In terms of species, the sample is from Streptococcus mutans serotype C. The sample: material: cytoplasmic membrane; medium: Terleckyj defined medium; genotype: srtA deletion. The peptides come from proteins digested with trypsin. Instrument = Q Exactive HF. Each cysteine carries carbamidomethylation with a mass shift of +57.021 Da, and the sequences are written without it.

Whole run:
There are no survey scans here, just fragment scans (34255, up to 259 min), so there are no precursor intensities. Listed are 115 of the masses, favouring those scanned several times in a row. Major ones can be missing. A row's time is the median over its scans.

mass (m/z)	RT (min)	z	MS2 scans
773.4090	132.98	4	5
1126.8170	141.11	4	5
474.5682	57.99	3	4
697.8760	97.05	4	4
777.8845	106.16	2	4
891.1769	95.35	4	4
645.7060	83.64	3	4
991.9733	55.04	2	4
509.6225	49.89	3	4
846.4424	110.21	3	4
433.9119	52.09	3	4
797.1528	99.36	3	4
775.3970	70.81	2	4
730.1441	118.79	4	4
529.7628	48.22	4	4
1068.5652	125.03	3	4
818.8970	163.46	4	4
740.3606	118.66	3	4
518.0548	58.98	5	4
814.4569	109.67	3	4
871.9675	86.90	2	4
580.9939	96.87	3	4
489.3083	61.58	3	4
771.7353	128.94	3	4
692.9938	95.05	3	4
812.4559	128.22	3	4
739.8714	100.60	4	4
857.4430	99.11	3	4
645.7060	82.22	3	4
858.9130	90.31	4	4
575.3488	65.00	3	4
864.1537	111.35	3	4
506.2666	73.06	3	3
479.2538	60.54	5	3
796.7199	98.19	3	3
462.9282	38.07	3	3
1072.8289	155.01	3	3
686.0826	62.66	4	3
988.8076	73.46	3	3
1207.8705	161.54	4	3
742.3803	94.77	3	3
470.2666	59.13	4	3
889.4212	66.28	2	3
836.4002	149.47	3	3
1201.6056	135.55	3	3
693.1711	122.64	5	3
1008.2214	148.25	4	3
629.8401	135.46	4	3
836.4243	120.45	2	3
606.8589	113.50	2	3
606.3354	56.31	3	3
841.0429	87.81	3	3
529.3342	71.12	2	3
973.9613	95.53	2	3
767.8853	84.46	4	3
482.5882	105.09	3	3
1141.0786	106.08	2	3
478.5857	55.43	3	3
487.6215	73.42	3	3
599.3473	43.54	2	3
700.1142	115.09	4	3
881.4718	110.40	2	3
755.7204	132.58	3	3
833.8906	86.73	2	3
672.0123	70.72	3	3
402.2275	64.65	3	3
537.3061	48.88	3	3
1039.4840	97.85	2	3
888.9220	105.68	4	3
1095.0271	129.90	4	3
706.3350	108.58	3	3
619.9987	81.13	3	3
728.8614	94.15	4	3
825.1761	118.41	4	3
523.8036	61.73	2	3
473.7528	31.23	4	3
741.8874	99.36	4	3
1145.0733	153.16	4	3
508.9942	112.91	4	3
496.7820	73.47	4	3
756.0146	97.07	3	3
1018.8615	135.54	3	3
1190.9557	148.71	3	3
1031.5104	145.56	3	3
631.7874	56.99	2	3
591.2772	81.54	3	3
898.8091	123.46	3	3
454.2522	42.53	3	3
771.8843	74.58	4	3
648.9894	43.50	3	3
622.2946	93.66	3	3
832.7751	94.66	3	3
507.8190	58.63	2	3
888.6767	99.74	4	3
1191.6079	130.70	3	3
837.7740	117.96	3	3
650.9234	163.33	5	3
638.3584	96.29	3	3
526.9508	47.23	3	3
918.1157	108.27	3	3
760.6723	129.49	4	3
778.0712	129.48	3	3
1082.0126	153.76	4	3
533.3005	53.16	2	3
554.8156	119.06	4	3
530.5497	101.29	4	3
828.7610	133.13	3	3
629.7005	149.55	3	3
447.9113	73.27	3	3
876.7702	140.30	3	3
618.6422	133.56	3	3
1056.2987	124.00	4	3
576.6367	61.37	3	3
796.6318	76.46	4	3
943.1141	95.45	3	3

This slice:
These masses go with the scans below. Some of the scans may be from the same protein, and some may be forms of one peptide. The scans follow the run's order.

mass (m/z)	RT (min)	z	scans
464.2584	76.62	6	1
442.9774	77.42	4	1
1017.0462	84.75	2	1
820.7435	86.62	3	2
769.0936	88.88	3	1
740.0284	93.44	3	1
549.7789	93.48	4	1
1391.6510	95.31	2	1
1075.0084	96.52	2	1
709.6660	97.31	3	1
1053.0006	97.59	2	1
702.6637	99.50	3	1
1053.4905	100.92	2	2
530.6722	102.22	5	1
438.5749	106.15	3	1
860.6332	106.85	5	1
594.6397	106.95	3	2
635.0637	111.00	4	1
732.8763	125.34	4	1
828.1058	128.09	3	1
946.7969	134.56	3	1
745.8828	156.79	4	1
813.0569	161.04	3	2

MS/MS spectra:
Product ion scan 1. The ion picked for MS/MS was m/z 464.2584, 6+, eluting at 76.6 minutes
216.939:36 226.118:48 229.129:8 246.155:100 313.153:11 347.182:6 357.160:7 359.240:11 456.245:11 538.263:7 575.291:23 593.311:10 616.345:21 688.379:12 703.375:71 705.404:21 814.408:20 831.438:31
Peak identities: {"y2 +AR": 246.155, "y3 +I": 359.240, "b6": 705.404, "y2-NH3": 229.129, "b3-H2O": 347.182, "b5-NH3": 575.291, "b6-NH3": 688.379, "int. NIVE": 456.245}
Assignment: QVHINIVEIKSPDLDAHLVGENIAR
Certainty: tentative
Protein: Small ribosomal subunit protein uS3 (rpsC, P59186), if the peptide is right

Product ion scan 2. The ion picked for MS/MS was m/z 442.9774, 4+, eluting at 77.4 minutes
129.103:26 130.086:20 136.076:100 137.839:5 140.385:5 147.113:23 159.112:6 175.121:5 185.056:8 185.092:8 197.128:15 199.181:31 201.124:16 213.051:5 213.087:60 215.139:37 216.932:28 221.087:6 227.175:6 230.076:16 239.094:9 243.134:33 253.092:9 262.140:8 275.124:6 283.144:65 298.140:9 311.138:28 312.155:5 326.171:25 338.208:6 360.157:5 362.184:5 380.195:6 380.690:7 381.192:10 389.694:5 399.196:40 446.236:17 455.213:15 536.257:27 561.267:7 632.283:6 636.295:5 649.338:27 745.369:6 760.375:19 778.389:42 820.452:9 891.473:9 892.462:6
Peak identities: {"y1 +K": 147.113, "y2 +D": 262.140, "y3 +H": 399.196, "y4 +H": 536.257, "y5 +L": 649.338, "y6 +E": 778.389, "y6++": 389.694, "y7 +I": 891.473, "y7++": 446.236, "b2 +YF": 311.138, "b5 +PDL": 636.295, "y1-H2O": 129.103, "y1-NH3": 130.086, "y3-H2O": 381.192, "y6-H2O": 760.375, "y6-H2O++": 380.690, "b12-H2O++": 745.369, "a2": 283.144, "a3": 380.195, "int. PD-CO": 185.092, "int. II-CO": 199.181, "int. PD": 213.087, "int. LE-CO": 215.139, "int. II": 227.175, "int. LE": 243.134, "int. HD": 253.092, "int. HH": 275.124, "int. PDL": 326.171, "int. FPD": 360.157, "int. PDLE": 455.213, "Y immonium": 136.076}
Assignment: YFPDLEIIELHHDK
Certainty: firm
Protein: 4-hydroxy-tetrahydrodipicolinate reductase (dapB, Q8DUL9)

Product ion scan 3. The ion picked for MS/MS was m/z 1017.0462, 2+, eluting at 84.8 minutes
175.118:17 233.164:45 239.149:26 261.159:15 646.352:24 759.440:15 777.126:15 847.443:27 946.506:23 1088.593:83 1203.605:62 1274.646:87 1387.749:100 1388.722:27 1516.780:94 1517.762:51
Peak identities: {"y1 +R": 175.118, "y7": 847.443, "y8 +V": 946.506, "y10 +AA": 1088.593, "y11 +D": 1203.605, "y12 +A": 1274.646, "y13 +L": 1387.749, "y14 +E": 1516.780, "b2 +FI": 261.159, "b5 +QKE": 646.352, "b6 +L": 759.440, "a2": 233.164}
Assignment: FIQKELADAAVSTIEIER
Certainty: firm
Protein: Small ribosomal subunit protein uS3 (rpsC, P59186)

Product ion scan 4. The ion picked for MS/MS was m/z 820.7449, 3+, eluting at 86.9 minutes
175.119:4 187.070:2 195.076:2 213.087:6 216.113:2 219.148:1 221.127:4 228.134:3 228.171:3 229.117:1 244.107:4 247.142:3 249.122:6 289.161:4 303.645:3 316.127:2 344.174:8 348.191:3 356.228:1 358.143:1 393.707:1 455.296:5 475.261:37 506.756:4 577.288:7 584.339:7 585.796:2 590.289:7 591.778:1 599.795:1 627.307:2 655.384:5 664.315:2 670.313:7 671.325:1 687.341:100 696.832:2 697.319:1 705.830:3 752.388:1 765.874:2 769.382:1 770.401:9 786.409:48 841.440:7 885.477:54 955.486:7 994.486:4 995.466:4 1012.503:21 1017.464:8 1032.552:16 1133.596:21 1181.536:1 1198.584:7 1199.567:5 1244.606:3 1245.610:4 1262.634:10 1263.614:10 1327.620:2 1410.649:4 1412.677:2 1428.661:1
Peak identities: {"y1 +R": 175.119, "y3 +GG": 289.161, "y5 +SV": 475.261, "y6 +D": 590.289, "y7 +P": 687.341, "y7++": 344.174, "y8 +V": 786.409, "y8++": 393.707, "y9 +V": 885.477, "y10 +F": 1032.552, "y11 +T": 1133.596, "y12 +E": 1262.634, "b3 +GAV": 228.134, "b4 +K": 356.228, "b5 +V": 455.296, "b6 +E": 584.339, "b8 +AD": 770.401, "b9 +A": 841.440, "b10 +N": 955.486, "b11 +G": 1012.503, "b11++": 506.756, "b12 +W": 1198.584, "b12++": 599.795, "b13 +E": 1327.620, "b13++": 664.315, "b14 +T": 1428.661, "y7-NH3": 670.313, "y8-NH3": 769.382, "y12-NH3": 1245.610, "b5-H2O++": 219.148, "b8-H2O": 752.388, "b11-H2O": 994.486, "b14-H2O": 1410.649, "b14-H2O++": 705.830, "int. AD": 187.070, "int. PD": 213.087, "int. GW-CO": 216.113, "int. TF-CO": 221.127, "int. VK": 228.171, "int. VE": 229.117, "int. GW": 244.107, "int. FV": 247.142, "int. TF": 249.122, "int. WE": 316.127, "int. TFV": 348.191}
Assignment: GAVKVEADANGWETFVVPDSVGGR
Certainty: firm
Protein: Glucose-6-phosphate isomerase (pgi, Q9X670)

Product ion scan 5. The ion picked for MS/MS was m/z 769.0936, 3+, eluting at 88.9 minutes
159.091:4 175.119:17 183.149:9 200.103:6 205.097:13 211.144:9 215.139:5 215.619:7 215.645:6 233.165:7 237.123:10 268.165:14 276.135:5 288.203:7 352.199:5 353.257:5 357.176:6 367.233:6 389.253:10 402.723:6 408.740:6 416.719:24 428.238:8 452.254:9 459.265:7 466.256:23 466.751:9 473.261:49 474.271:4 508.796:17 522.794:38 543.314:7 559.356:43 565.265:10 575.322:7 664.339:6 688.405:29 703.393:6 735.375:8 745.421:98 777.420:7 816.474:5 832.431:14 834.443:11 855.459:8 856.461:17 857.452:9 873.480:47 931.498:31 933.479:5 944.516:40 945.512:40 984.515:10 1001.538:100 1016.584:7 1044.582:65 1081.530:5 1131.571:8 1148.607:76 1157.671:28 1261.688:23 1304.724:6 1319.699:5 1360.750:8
Peak identities: {"y1 +R": 175.119, "y2 +L": 288.203, "y3 +T": 389.253, "y5 +GL": 559.356, "y7 +GE": 745.421, "y8 +Q": 873.480, "y9 +A": 944.516, "y10 +G": 1001.538, "y11 +F": 1148.607, "y12 +I": 1261.688, "y13 +V": 1360.750, "b2 +LP": 211.144, "b3 +G": 268.165, "b7": 688.405, "b8 +Q": 816.474, "b8++": 408.740, "b9 +E": 945.512, "b9++": 473.261, "b10 +V": 1044.582, "b10++": 522.794, "b11 +I": 1157.671, "b12 +F": 1304.724, "y8-H2O": 855.459, "y8-NH3": 856.461, "y8-H2O++": 428.238, "y10-NH3": 984.515, "y11-NH3": 1131.571, "a2": 183.149, "a10": 1016.584, "int. AQ": 200.103, "int. FG": 205.097, "int. LT": 215.139, "int. FGA": 276.135, "int. QEV": 357.176, "int. PGLV": 367.233}
Assignment: LPGLVAHQEVIFGAQGEGLTLR
Certainty: firm
Protein: 4-hydroxy-tetrahydrodipicolinate reductase (dapB, Q8DUL9)

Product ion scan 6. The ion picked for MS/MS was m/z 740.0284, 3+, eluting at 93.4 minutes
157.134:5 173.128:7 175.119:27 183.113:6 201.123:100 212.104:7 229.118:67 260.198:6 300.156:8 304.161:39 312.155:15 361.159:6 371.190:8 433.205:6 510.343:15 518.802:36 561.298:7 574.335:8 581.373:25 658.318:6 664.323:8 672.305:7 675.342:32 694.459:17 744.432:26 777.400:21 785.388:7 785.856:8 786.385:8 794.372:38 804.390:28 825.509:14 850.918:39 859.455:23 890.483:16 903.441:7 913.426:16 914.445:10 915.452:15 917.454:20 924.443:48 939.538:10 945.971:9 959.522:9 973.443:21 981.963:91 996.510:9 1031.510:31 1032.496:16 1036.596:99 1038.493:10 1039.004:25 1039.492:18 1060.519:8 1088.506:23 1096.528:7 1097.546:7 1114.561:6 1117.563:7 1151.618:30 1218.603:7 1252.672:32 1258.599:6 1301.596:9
Peak identities: -
Assignment: unknown

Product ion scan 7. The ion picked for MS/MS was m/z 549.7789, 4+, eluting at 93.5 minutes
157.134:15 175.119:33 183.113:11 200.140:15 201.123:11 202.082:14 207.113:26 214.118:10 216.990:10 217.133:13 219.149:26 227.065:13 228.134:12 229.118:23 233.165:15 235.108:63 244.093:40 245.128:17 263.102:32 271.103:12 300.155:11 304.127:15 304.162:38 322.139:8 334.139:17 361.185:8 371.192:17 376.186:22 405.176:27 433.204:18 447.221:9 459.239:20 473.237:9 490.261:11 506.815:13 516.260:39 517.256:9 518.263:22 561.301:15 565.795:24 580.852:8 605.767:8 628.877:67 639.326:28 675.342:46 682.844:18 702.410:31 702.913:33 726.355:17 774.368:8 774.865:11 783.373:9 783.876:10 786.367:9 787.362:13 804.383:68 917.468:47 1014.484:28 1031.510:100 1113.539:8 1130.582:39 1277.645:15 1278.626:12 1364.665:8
Peak identities: {"y1 +R": 175.119, "y2 +E": 304.162, "y3 +E": 433.204, "y4 +K": 561.301, "y5 +N": 675.342, "y6 +E": 804.383, "y7 +L": 917.468, "y7++": 459.239, "y8 +N": 1031.510, "y8++": 516.260, "y9 +V": 1130.582, "y9++": 565.795, "y10 +F": 1277.645, "y10++": 639.326, "y11 +S": 1364.665, "y11++": 682.844, "y12++ +S": 726.355, "y13++ +N": 783.373, "b4": 371.192, "b5 +F": 518.263, "y6-H2O": 786.367, "y6-NH3": 787.362, "y8-NH3": 1014.484, "y9-NH3": 1113.539, "y13-H2O++": 774.368, "y13-NH3++": 774.865, "int. LN-CO": 200.140, "int. ID-CO": 201.123, "int. NS": 202.082, "int. SF-CO": 207.113, "int. VN": 214.118, "int. LN": 228.134, "int. ID": 229.118, "int. SF": 235.108, "int. EN": 244.093, "int. DF": 263.102, "int. AID": 300.155, "int. SSF-H2O": 304.127, "int. SSF": 322.139, "int. FVN": 361.185, "int. IDF": 376.186, "int. AIDF": 447.221, "y13++ isotope": 783.876}
Assignment: AAIDFLNSSFVNLENKEER
Certainty: firm
Protein: Glucose-6-phosphate isomerase (pgi, Q9X670)

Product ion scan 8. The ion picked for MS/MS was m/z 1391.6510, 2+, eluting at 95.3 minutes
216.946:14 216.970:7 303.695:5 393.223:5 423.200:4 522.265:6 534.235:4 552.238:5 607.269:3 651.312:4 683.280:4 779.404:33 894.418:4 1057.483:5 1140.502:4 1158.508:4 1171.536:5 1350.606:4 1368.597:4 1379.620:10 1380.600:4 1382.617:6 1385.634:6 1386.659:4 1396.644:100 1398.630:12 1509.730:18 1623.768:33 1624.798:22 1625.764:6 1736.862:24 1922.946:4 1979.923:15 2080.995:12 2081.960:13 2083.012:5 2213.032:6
Peak identities: {"y3 +FAR": 393.223, "y4 +E": 522.265, "y5 +E": 651.312, "y6 +K": 779.404, "y7 +D": 894.418, "y8 +Y": 1057.483, "y9 +N": 1171.536, "y11 +PQ": 1396.644, "y12 +L": 1509.730, "y13 +N": 1623.768, "y14 +L": 1736.862, "y15 +W": 1922.946, "y16 +G": 1979.923, "y17 +T": 2080.995, "b12": 1158.508, "b14 +NL": 1385.634, "y11-NH3": 1379.620, "b6-H2O": 423.200, "b7-H2O": 552.238, "b8-H2O": 683.280, "b12-H2O": 1140.502, "parent-NH3++": 1382.617}
Assignment: GTGPGAEMTGWLNLPQNYDKEEFAR isolated at M+1
Certainty: firm
Protein: Glucose-6-phosphate isomerase (pgi, Q9X670)

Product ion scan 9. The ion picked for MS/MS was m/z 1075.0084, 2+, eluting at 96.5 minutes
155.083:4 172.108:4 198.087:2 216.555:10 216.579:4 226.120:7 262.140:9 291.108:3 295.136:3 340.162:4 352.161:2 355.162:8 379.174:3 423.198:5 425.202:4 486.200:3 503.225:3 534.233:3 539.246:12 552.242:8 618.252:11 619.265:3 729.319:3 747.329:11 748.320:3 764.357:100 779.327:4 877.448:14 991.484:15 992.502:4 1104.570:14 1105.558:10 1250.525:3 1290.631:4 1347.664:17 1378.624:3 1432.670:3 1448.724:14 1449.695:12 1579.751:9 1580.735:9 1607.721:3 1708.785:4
Peak identities: {"y2 +DK": 262.140, "y3 +Y": 425.202, "y4 +N": 539.246, "y6 +PQ": 764.357, "y7 +L": 877.448, "y8 +N": 991.484, "y9 +L": 1104.570, "y10 +W": 1290.631, "y11 +G": 1347.664, "y12 +T": 1448.724, "y13 +M": 1579.751, "y14 +E": 1708.785, "y6-NH3": 747.329, "b3-H2O": 198.087, "b4-H2O": 295.136, "b5-H2O": 352.161, "b6-H2O": 423.198, "b7-H2O": 552.242, "int. GP": 155.083, "int. PQ": 226.120, "int. PQN": 340.162, "int. PGAE": 355.162, "int. PGAEM": 486.200, "int. PQNY": 503.225, "int. PQNYD": 618.252}
Assignment: GTGPGAEMTGWLNLPQNYDK
Certainty: firm
Protein: Glucose-6-phosphate isomerase (pgi, Q9X670)

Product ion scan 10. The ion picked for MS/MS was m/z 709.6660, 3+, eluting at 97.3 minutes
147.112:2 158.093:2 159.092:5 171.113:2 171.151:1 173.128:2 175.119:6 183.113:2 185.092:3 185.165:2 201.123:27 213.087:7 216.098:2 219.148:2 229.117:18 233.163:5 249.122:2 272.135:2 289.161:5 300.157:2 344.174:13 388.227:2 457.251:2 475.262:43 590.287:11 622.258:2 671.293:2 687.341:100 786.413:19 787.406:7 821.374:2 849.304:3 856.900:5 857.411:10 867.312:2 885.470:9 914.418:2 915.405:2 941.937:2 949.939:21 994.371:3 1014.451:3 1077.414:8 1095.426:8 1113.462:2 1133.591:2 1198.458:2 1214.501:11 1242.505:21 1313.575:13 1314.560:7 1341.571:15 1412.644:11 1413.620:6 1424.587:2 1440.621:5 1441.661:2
Against scan 4, the neutral mass is about 333.24 Da lighter. Recurring here: scan 4's y3, y5, y6, y7, y7++, y8, y9 and y11. Moved by the same mass: scan 4's b13 to 994.371 (b9 here), b14 to 1095.426 (b10 here).
Peak identities: {"y1 +R": 175.119, "y3 +GG": 289.161, "y4 +V": 388.227, "y5 +S": 475.262, "y6 +D": 590.287, "y7 +P": 687.341, "y7++": 344.174, "y8 +V": 786.413, "y9 +V": 885.470, "y11 +TF": 1133.591, "y15++": 821.374, "y16++ +A": 856.900, "y17++ +D": 914.418, "y18++ +A": 949.939, "y19++ +E": 1014.451, "b2 +VE": 229.117, "b3 +A": 300.157, "b9": 994.371, "b10 +T": 1095.426, "b11 +F": 1242.505, "b12 +V": 1341.571, "b13 +V": 1440.621, "y1-NH3": 158.093, "y3-NH3": 272.135, "y5-H2O": 457.251, "b10-H2O": 1077.414, "a2": 201.123, "a11": 1214.501, "a12": 1313.575, "a13": 1412.644, "int. PD-CO": 185.092, "int. PD": 213.087, "int. TF": 249.122, "W immonium": 159.092}
Assignment: VEADANGWETFVVPDSVGGR and a sodium ion in place of a proton (+21.982 Da), position not fixed by the fragments
Certainty: good
Protein: Glucose-6-phosphate isomerase (pgi, Q9X670)

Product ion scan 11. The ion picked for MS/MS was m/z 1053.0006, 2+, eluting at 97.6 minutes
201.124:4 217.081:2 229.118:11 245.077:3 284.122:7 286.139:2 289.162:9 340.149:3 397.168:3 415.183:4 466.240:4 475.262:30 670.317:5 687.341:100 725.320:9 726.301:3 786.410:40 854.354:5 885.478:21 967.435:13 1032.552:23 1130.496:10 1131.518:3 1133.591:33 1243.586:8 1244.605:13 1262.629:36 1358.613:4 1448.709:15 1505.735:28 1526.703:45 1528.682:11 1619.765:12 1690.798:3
Against scan 10, this peptide measures about 21.99 Da lighter. Shared peaks include that scan's b2, y3, y5, y7, y8, y9 and y11.
Peak identities: {"y3 +GGR": 289.162, "y5 +SV": 475.262, "y7 +PD": 687.341, "y8 +V": 786.410, "y9 +V": 885.478, "y10 +F": 1032.552, "y11 +T": 1133.591, "y12 +E": 1262.629, "y13 +W": 1448.709, "y14 +G": 1505.735, "y15 +N": 1619.765, "y16 +A": 1690.798, "b2 +VE": 229.118, "b4 +AD": 415.183, "y7-NH3": 670.317, "b4-H2O": 397.168, "a2": 201.124}
Assignment: VEADANGWETFVVPDSVGGR
Certainty: firm
Protein: Glucose-6-phosphate isomerase (pgi, Q9X670)

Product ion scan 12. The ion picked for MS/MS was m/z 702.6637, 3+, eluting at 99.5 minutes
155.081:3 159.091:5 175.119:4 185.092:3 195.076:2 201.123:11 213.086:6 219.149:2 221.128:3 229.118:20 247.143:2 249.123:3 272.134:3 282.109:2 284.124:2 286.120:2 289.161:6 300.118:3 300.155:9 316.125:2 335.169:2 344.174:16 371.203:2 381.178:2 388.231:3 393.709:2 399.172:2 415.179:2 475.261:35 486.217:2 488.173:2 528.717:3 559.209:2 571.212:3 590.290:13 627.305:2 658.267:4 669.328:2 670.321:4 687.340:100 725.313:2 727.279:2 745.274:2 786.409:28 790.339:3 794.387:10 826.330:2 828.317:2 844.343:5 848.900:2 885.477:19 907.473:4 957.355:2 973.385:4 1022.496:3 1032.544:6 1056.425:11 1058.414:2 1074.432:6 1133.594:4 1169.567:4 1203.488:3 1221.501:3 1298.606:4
Compared with scan 11, this peptide measures about 0.98 Da heavier. Shared peaks include scan 11's b4, y3, y5, y7, y8, y9, y10 and y11.
Peak identities: {"y1 +R": 175.119, "y3 +GG": 289.161, "y4 +V": 388.231, "y5 +S": 475.261, "y6 +D": 590.290, "y7 +P": 687.340, "y7++": 344.174, "y8 +V": 786.409, "y8++": 393.709, "y9 +V": 885.477, "y10 +F": 1032.544, "y11 +T": 1133.594, "b2 +VE": 229.118, "b3 +A": 300.155, "b4 +D": 415.179, "b5 +A": 486.217, "b7 +N(deam)G": 658.267, "b8 +W": 844.343, "b9 +E": 973.385, "b10 +T": 1074.432, "b11 +F": 1221.501, "y3-NH3": 272.134, "y4-NH3": 371.203, "y7-H2O": 669.328, "y7-H2O++": 335.169, "b8-H2O": 826.330, "b10-H2O": 1056.425, "b11-H2O": 1203.488, "a2": 201.123, "int. PD-CO": 185.092, "int. PD": 213.086, "int. FV-CO": 219.149, "int. TF-CO": 221.128, "int. FV": 247.143, "int. TF": 249.123, "int. PDS-H2O": 282.109, "int. PDS": 300.118, "int. N(deam)GWE": 488.173, "W immonium": 159.091}
Assignment: VEADAN(deam)GWETFVVPDSVGGR
Certainty: good
Protein: Glucose-6-phosphate isomerase (pgi, Q9X670)

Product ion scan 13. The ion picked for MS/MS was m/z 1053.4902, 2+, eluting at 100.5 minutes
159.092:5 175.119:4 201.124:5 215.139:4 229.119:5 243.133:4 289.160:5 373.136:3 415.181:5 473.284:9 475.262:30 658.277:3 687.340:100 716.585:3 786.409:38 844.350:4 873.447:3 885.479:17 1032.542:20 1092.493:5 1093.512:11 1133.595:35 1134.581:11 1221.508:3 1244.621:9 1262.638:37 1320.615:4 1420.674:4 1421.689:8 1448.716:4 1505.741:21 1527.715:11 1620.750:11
Same neutral mass as scan 12, at another charge. Recurring here: that scan's y1, y3, y5, y7, y8, y9, y10 and y11.
Peak identities: {"y1 +R": 175.119, "y3 +GG": 289.160, "y5 +SV": 475.262, "y7 +PD": 687.340, "y8 +V": 786.409, "y9 +V": 885.479, "y10 +F": 1032.542, "y11 +T": 1133.595, "y12 +E": 1262.638, "y13 +W": 1448.716, "y14 +G": 1505.741, "y15 +N(deam)": 1620.750, "b2 +VE": 229.119, "b4 +AD": 415.181, "b8": 844.350, "b11 +ETF": 1221.508, "y12-H2O": 1244.621, "a2": 201.124, "int. ADAN(deam)": 373.136, "W immonium": 159.092}
Assignment: VEADAN(deam)GWETFVVPDSVGGR
Certainty: firm
Protein: Glucose-6-phosphate isomerase (pgi, Q9X670)

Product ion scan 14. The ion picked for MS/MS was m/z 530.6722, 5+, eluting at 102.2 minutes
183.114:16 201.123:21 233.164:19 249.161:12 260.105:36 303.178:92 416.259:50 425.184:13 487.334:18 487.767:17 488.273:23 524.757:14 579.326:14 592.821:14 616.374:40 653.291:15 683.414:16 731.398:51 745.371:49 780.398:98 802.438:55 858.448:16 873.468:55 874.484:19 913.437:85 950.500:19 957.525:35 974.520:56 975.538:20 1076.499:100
Peak identities: {"y4": 487.334, "y5 +E": 616.374, "y6 +D": 731.398, "y7 +A": 802.438, "y8 +A": 873.468, "y9 +T": 974.520, "y9++": 487.767, "b8": 913.437, "b9 +Y": 1076.499, "b7-H2O": 780.398, "a2": 233.164, "int. VT-H2O": 183.114, "int. VT": 201.123, "int. QM": 260.105}
Assignment: FLASHELDYIQMQVTAADEALRK
Certainty: good
Protein: Glucose-6-phosphate isomerase (pgi, Q9X670)
Further peaks fit a co-eluting peptide: IKSDSDVLVVIGIGGSYLGAR [z=4] - y3 303.178, y4 416.259, y5 579.326, b7 745.371, b8 858.448, y10 950.500, b9 957.525

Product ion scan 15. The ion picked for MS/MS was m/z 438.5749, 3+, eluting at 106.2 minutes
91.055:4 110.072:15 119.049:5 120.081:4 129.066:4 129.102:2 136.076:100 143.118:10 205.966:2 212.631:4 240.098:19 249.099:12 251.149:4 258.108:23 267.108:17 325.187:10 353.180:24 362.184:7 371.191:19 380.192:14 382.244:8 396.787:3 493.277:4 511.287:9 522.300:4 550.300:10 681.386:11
Peak identities: {"y3 +HLL": 382.244, "y4 +E": 511.287, "y6 +GL": 681.386, "b2 +EQ": 258.108, "b3 +L": 371.191, "y4-H2O": 493.277, "b2-H2O": 240.098, "b3-H2O": 353.180, "int. EH-H2O": 249.099, "int. HL": 251.149, "int. EH": 267.108, "int. LEH-H2O": 362.184, "int. LEH": 380.192, "H immonium": 110.072, "Y immonium": 136.076}
Assignment: EQLVYGLEHLL
Certainty: firm
Protein: 4-hydroxy-tetrahydrodipicolinate reductase (dapB, Q8DUL9)

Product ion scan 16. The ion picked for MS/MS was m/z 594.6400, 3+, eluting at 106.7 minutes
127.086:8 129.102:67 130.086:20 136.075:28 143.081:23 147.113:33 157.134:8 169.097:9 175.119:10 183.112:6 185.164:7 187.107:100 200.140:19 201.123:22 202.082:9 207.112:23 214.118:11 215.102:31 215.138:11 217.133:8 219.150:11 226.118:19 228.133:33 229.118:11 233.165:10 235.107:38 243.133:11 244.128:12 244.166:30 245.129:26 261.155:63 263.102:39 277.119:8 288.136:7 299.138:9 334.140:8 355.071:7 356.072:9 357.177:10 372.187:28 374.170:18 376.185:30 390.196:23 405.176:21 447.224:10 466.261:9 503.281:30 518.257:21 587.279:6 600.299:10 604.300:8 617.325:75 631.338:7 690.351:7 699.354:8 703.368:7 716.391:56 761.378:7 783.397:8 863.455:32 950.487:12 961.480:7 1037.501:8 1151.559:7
Against scan 7, this peptide measures about 414.19 Da lighter. The peaks in common include scan 7's b5. Shifted by that mass: scan 7's y4 to 147.113 (y1 here), y5 to 261.155 (y2 here), y6 to 390.196 (y3 here), y7 to 503.281 (y4 here), y8 to 617.325 (y5 here).
Peak identities: {"y1 +K": 147.113, "y2 +N": 261.155, "y3 +E": 390.196, "y4 +L": 503.281, "y5 +N": 617.325, "y6 +V": 716.391, "y7 +F": 863.455, "y8 +S": 950.487, "y10 +NS": 1151.559, "b2 +AA": 143.081, "b5 +IDF": 518.257, "b6 +L": 631.338, "y1-H2O": 129.102, "y1-NH3": 130.086, "y2-NH3": 244.128, "y3-H2O": 372.187, "y5-NH3": 600.299, "y6-NH3": 699.354, "int. NLE": 357.177, "int. IDF": 376.185, "int. AIDF": 447.224}
Assignment: AAIDFLNSSFVNLENK
Certainty: firm
Protein: Glucose-6-phosphate isomerase (pgi, Q9X670)

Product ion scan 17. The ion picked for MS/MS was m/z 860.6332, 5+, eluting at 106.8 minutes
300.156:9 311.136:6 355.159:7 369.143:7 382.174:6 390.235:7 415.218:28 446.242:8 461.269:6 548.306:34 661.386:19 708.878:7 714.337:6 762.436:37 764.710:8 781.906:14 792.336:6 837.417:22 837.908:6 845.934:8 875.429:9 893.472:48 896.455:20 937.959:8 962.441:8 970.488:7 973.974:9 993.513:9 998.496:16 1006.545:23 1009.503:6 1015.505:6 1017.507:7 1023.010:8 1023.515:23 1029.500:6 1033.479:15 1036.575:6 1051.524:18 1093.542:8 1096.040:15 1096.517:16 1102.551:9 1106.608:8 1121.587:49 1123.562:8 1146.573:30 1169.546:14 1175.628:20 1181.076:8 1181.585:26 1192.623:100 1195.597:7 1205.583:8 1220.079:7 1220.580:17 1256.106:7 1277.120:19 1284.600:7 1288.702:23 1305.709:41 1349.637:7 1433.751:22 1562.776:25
Peak identities: {"y3 +DKK": 390.235, "y4 +A": 461.269, "y5 +S": 548.306, "y6 +L": 661.386, "y7 +T": 762.436, "y8 +M": 893.472, "y9 +L": 1006.545, "y10 +D": 1121.587, "y11 +A": 1192.623, "y12 +I": 1305.709, "y13 +Q": 1433.751, "y14++ +E": 781.906, "y15++ +Q": 845.934, "y16++ +T": 896.455, "y18++ +GF": 998.496, "b8": 962.441, "b9 +A": 1033.479, "b10 +L": 1146.573, "b15++": 875.429, "b18++ +PVV": 1023.010, "b19++ +G": 1051.524, "b22++ +TTG": 1181.076, "y12-NH3": 1288.702, "y13-NH3++": 708.878, "y15-NH3++": 837.417, "b20-NH3++": 1093.542, "int. IAD": 300.156}
Assignment: VAYENTHFALENGFRPVVGTTGFTQEQIADLMTLSADKK
Certainty: firm
Protein: 4-hydroxy-tetrahydrodipicolinate reductase (dapB, Q8DUL9)

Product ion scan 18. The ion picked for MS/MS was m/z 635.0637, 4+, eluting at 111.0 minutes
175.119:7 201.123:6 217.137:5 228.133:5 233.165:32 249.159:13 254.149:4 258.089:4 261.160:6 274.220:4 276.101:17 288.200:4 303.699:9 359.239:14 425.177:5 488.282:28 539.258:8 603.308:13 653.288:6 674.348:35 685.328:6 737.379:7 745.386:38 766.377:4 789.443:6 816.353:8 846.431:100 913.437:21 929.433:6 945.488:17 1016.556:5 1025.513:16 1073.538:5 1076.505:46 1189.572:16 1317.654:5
Peak identities: {"y1 +R": 175.119, "y2 +L": 288.200, "y3 +A": 359.239, "y4 +E": 488.282, "y5 +D": 603.308, "y6 +A": 674.348, "y7 +A": 745.386, "y8 +T": 846.431, "y9 +V": 945.488, "y10 +Q": 1073.538, "b2 +FL": 261.160, "b6": 685.328, "b8 +LD": 913.437, "b9 +Y": 1076.505, "b10 +I": 1189.572, "b11 +Q": 1317.654, "a2": 233.165, "int. VT": 201.123, "int. QV": 228.133, "int. QM(ox)": 276.101, "int. ASHE": 425.177}
Assignment: FLASHELDYIQM(ox)QVTAADEALR
Certainty: firm
Protein: Glucose-6-phosphate isomerase (pgi, Q9X670)

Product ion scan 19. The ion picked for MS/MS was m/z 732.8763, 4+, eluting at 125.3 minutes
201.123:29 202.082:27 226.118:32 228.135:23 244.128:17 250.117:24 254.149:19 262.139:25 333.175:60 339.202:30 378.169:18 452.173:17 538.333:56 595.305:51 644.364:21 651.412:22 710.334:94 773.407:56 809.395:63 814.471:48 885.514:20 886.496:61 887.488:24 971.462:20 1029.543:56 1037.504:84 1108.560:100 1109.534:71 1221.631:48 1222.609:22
Peak identities: {"y2 +DK": 262.139, "y3 +A": 333.175, "y5 +YV": 595.305, "y6 +D": 710.334, "y7 +V": 809.395, "y9 +DL": 1037.504, "y10 +A": 1108.560, "y11 +L": 1221.631, "b5": 538.333, "b6 +L": 651.412, "b7 +Y": 814.471, "b8 +A": 885.514, "y2-H2O": 244.128, "int. SI": 201.123, "int. NS": 202.082, "int. PQ": 226.118, "int. PQI": 339.202, "int. SSNY": 452.173}
Assignment: KAPQILYAGNSISSNYLADLVDYVADK
Certainty: good
Protein: Glucose-6-phosphate isomerase (pgi, Q9X670)

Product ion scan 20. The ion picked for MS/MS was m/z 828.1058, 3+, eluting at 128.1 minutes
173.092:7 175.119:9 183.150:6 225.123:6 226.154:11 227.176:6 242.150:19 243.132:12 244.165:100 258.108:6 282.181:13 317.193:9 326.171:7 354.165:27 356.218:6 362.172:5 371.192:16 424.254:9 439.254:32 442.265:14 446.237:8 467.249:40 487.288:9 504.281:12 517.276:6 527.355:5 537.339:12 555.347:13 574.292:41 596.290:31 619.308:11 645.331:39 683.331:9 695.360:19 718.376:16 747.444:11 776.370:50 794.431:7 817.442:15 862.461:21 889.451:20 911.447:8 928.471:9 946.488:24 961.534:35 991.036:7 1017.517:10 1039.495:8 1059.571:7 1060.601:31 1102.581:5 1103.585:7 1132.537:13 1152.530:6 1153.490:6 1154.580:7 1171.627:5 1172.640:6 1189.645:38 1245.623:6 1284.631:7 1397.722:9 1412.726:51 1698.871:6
Peak identities: {"y1 +R": 175.119, "y3 +AA": 317.193, "y4 +E": 446.237, "y5 +A": 517.276, "y6 +G": 574.292, "y7 +A": 645.331, "y8 +M": 776.370, "y9 +L": 889.451, "y10 +Q": 1017.517, "y11 +D": 1132.537, "y12 +L": 1245.623, "b2 +TA": 173.092, "b5 +VGL": 442.265, "b6 +L": 555.347, "b5-H2O": 424.254, "b6-H2O": 537.339, "a3": 244.165, "a6": 527.355, "int. GAE": 258.108, "int. PIA": 282.181}
Assignment: TAVGLLPIAASGADLDQLMAGAEAAR
Certainty: firm
Protein: Glucose-6-phosphate isomerase (pgi, Q9X670)

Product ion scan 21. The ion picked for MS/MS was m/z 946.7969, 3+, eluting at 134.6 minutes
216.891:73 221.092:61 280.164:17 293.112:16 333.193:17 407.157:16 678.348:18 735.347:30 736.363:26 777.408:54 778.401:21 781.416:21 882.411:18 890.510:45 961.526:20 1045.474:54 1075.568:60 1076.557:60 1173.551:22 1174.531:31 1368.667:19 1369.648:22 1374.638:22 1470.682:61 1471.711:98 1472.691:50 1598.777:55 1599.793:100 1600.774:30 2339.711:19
Peak identities: {"y2 +WK": 333.193, "y5 +SEW": 735.347, "y6 +F": 882.411, "y7 +Y": 1045.474, "y8 +Q(deam)": 1174.531, "y10 +SL": 1374.638, "y11 +P": 1471.711, "y11++": 736.363, "b6": 678.348, "b7 +V": 777.408, "b8 +L": 890.510, "b9 +A": 961.526, "b10 +N": 1075.568, "int. GY": 221.092, "int. YE": 293.112, "int. NYE": 407.157}
Assignment: KGYVTEVLANYEPSLQ(deam)YFSEWWK
Certainty: good
Protein: Glucose-6-phosphate isomerase (pgi, Q9X670)

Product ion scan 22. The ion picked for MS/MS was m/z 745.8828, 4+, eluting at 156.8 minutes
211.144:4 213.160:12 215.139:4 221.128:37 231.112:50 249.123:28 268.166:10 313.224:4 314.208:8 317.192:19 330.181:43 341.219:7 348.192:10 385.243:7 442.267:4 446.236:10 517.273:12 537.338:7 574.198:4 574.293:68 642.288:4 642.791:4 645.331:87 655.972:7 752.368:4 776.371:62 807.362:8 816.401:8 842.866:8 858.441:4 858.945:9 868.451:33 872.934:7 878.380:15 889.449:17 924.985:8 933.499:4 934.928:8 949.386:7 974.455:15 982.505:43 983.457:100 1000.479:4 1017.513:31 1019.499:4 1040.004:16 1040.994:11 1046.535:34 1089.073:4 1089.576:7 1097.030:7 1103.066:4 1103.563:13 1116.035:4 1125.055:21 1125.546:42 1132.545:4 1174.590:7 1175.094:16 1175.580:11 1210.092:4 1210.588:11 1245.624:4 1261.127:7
Against scan 20, the neutral mass is about 498.21 Da heavier. The peaks in common include scan 20's y5, y6, y7, y8, y9, y10, y11 and y12.
Peak identities: {"y3 +AAR": 317.192, "y4 +E": 446.236, "y5 +A": 517.273, "y6 +G": 574.293, "y7 +A": 645.331, "y8 +M": 776.371, "y9 +L": 889.449, "y10 +Q": 1017.513, "y11 +D": 1132.545, "y12 +L": 1245.624, "y17++": 842.866, "y18++ +A": 878.380, "y19++ +I": 934.928, "y20++ +P": 983.457, "y21++ +L": 1040.004, "y23++ +GL": 1125.055, "y24++ +V": 1174.590, "y25++ +A": 1210.092, "b2 +FT": 249.123, "b3 +V": 348.192, "y10-NH3": 1000.479, "y20-H2O++": 974.455, "y23-H2O++": 1116.035, "b2-H2O": 231.112, "b3-H2O": 330.181, "a2": 221.128, "int. LP": 211.144, "int. VL": 213.160, "int. LT": 215.139, "int. TVL": 314.208, "int. AVGL": 341.219, "int. VLTA": 385.243, "y24++ isotope": 1175.094, "y25++ isotope": 1210.588}
Assignment: FTVLTAVGLLPIAASGADLDQLMAGAEAAR with a calcium ion in place of two protons (+37.947 Da); the site is not settled
Certainty: good
Protein: Glucose-6-phosphate isomerase (pgi, Q9X670)

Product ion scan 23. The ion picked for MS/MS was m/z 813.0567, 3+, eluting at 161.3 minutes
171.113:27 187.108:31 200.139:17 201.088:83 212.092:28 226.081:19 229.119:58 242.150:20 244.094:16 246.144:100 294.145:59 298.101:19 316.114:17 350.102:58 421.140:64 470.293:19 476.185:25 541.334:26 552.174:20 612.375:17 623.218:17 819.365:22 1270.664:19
Peak identities: -
Assignment: no peptide assigned

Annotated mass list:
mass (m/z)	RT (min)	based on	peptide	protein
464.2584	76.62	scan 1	QVHINIVEIKSPDLDAHLVGENIAR (uncertain)	rpsC, if the peptide is right
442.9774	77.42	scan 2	YFPDLEIIELHHDK	dapB
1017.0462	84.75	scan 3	FIQKELADAAVSTIEIER	rpsC
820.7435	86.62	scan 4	GAVKVEADANGWETFVVPDSVGGR	pgi
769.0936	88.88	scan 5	LPGLVAHQEVIFGAQGEGLTLR	dapB
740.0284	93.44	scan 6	unknown	-
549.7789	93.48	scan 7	AAIDFLNSSFVNLENKEER	pgi
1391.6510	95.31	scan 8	GTGPGAEMTGWLNLPQNYDKEEFAR isolated at M+1	pgi
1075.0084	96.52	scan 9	GTGPGAEMTGWLNLPQNYDK	pgi
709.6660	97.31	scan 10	VEADANGWETFVVPDSVGGR with a sodium ion in place of a proton (+21.982 Da) (unlocalised)	pgi
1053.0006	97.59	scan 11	VEADANGWETFVVPDSVGGR	pgi
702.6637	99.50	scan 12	VEADAN(deam)GWETFVVPDSVGGR	pgi
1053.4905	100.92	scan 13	VEADAN(deam)GWETFVVPDSVGGR	pgi
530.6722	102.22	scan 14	FLASHELDYIQMQVTAADEALRK	pgi
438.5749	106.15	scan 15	EQLVYGLEHLL	dapB
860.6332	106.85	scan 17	VAYENTHFALENGFRPVVGTTGFTQEQIADLMTLSADKK	dapB
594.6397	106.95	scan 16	AAIDFLNSSFVNLENK	pgi
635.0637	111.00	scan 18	FLASHELDYIQM(ox)QVTAADEALR	pgi
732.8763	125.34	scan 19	KAPQILYAGNSISSNYLADLVDYVADK	pgi
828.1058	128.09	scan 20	TAVGLLPIAASGADLDQLMAGAEAAR	pgi
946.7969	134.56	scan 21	KGYVTEVLANYEPSLQ(deam)YFSEWWK	pgi
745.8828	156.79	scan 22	FTVLTAVGLLPIAASGADLDQLMAGAEAAR plus a calcium ion in place of two protons (+37.947 Da), site not determined	pgi
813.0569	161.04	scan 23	unknown	-

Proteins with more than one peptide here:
- Scans 2, 5, 15 and 17: 4 peptides of 4-hydroxy-tetrahydrodipicolinate reductase (dapB, Q8DUL9). These scans cover residues 71-109, 135-148, 200-221 and 245-255 of its 255 residues.
- Scans 4, 7, 8, 9, 10, 11, 12, 13, 14, 16, 18, 19, 20, 21 and 22: 12 peptides of Glucose-6-phosphate isomerase (pgi, Q9X670). These scans cover residues 15-62, 91-136, 185-238 and 264-286 of its 449 residues.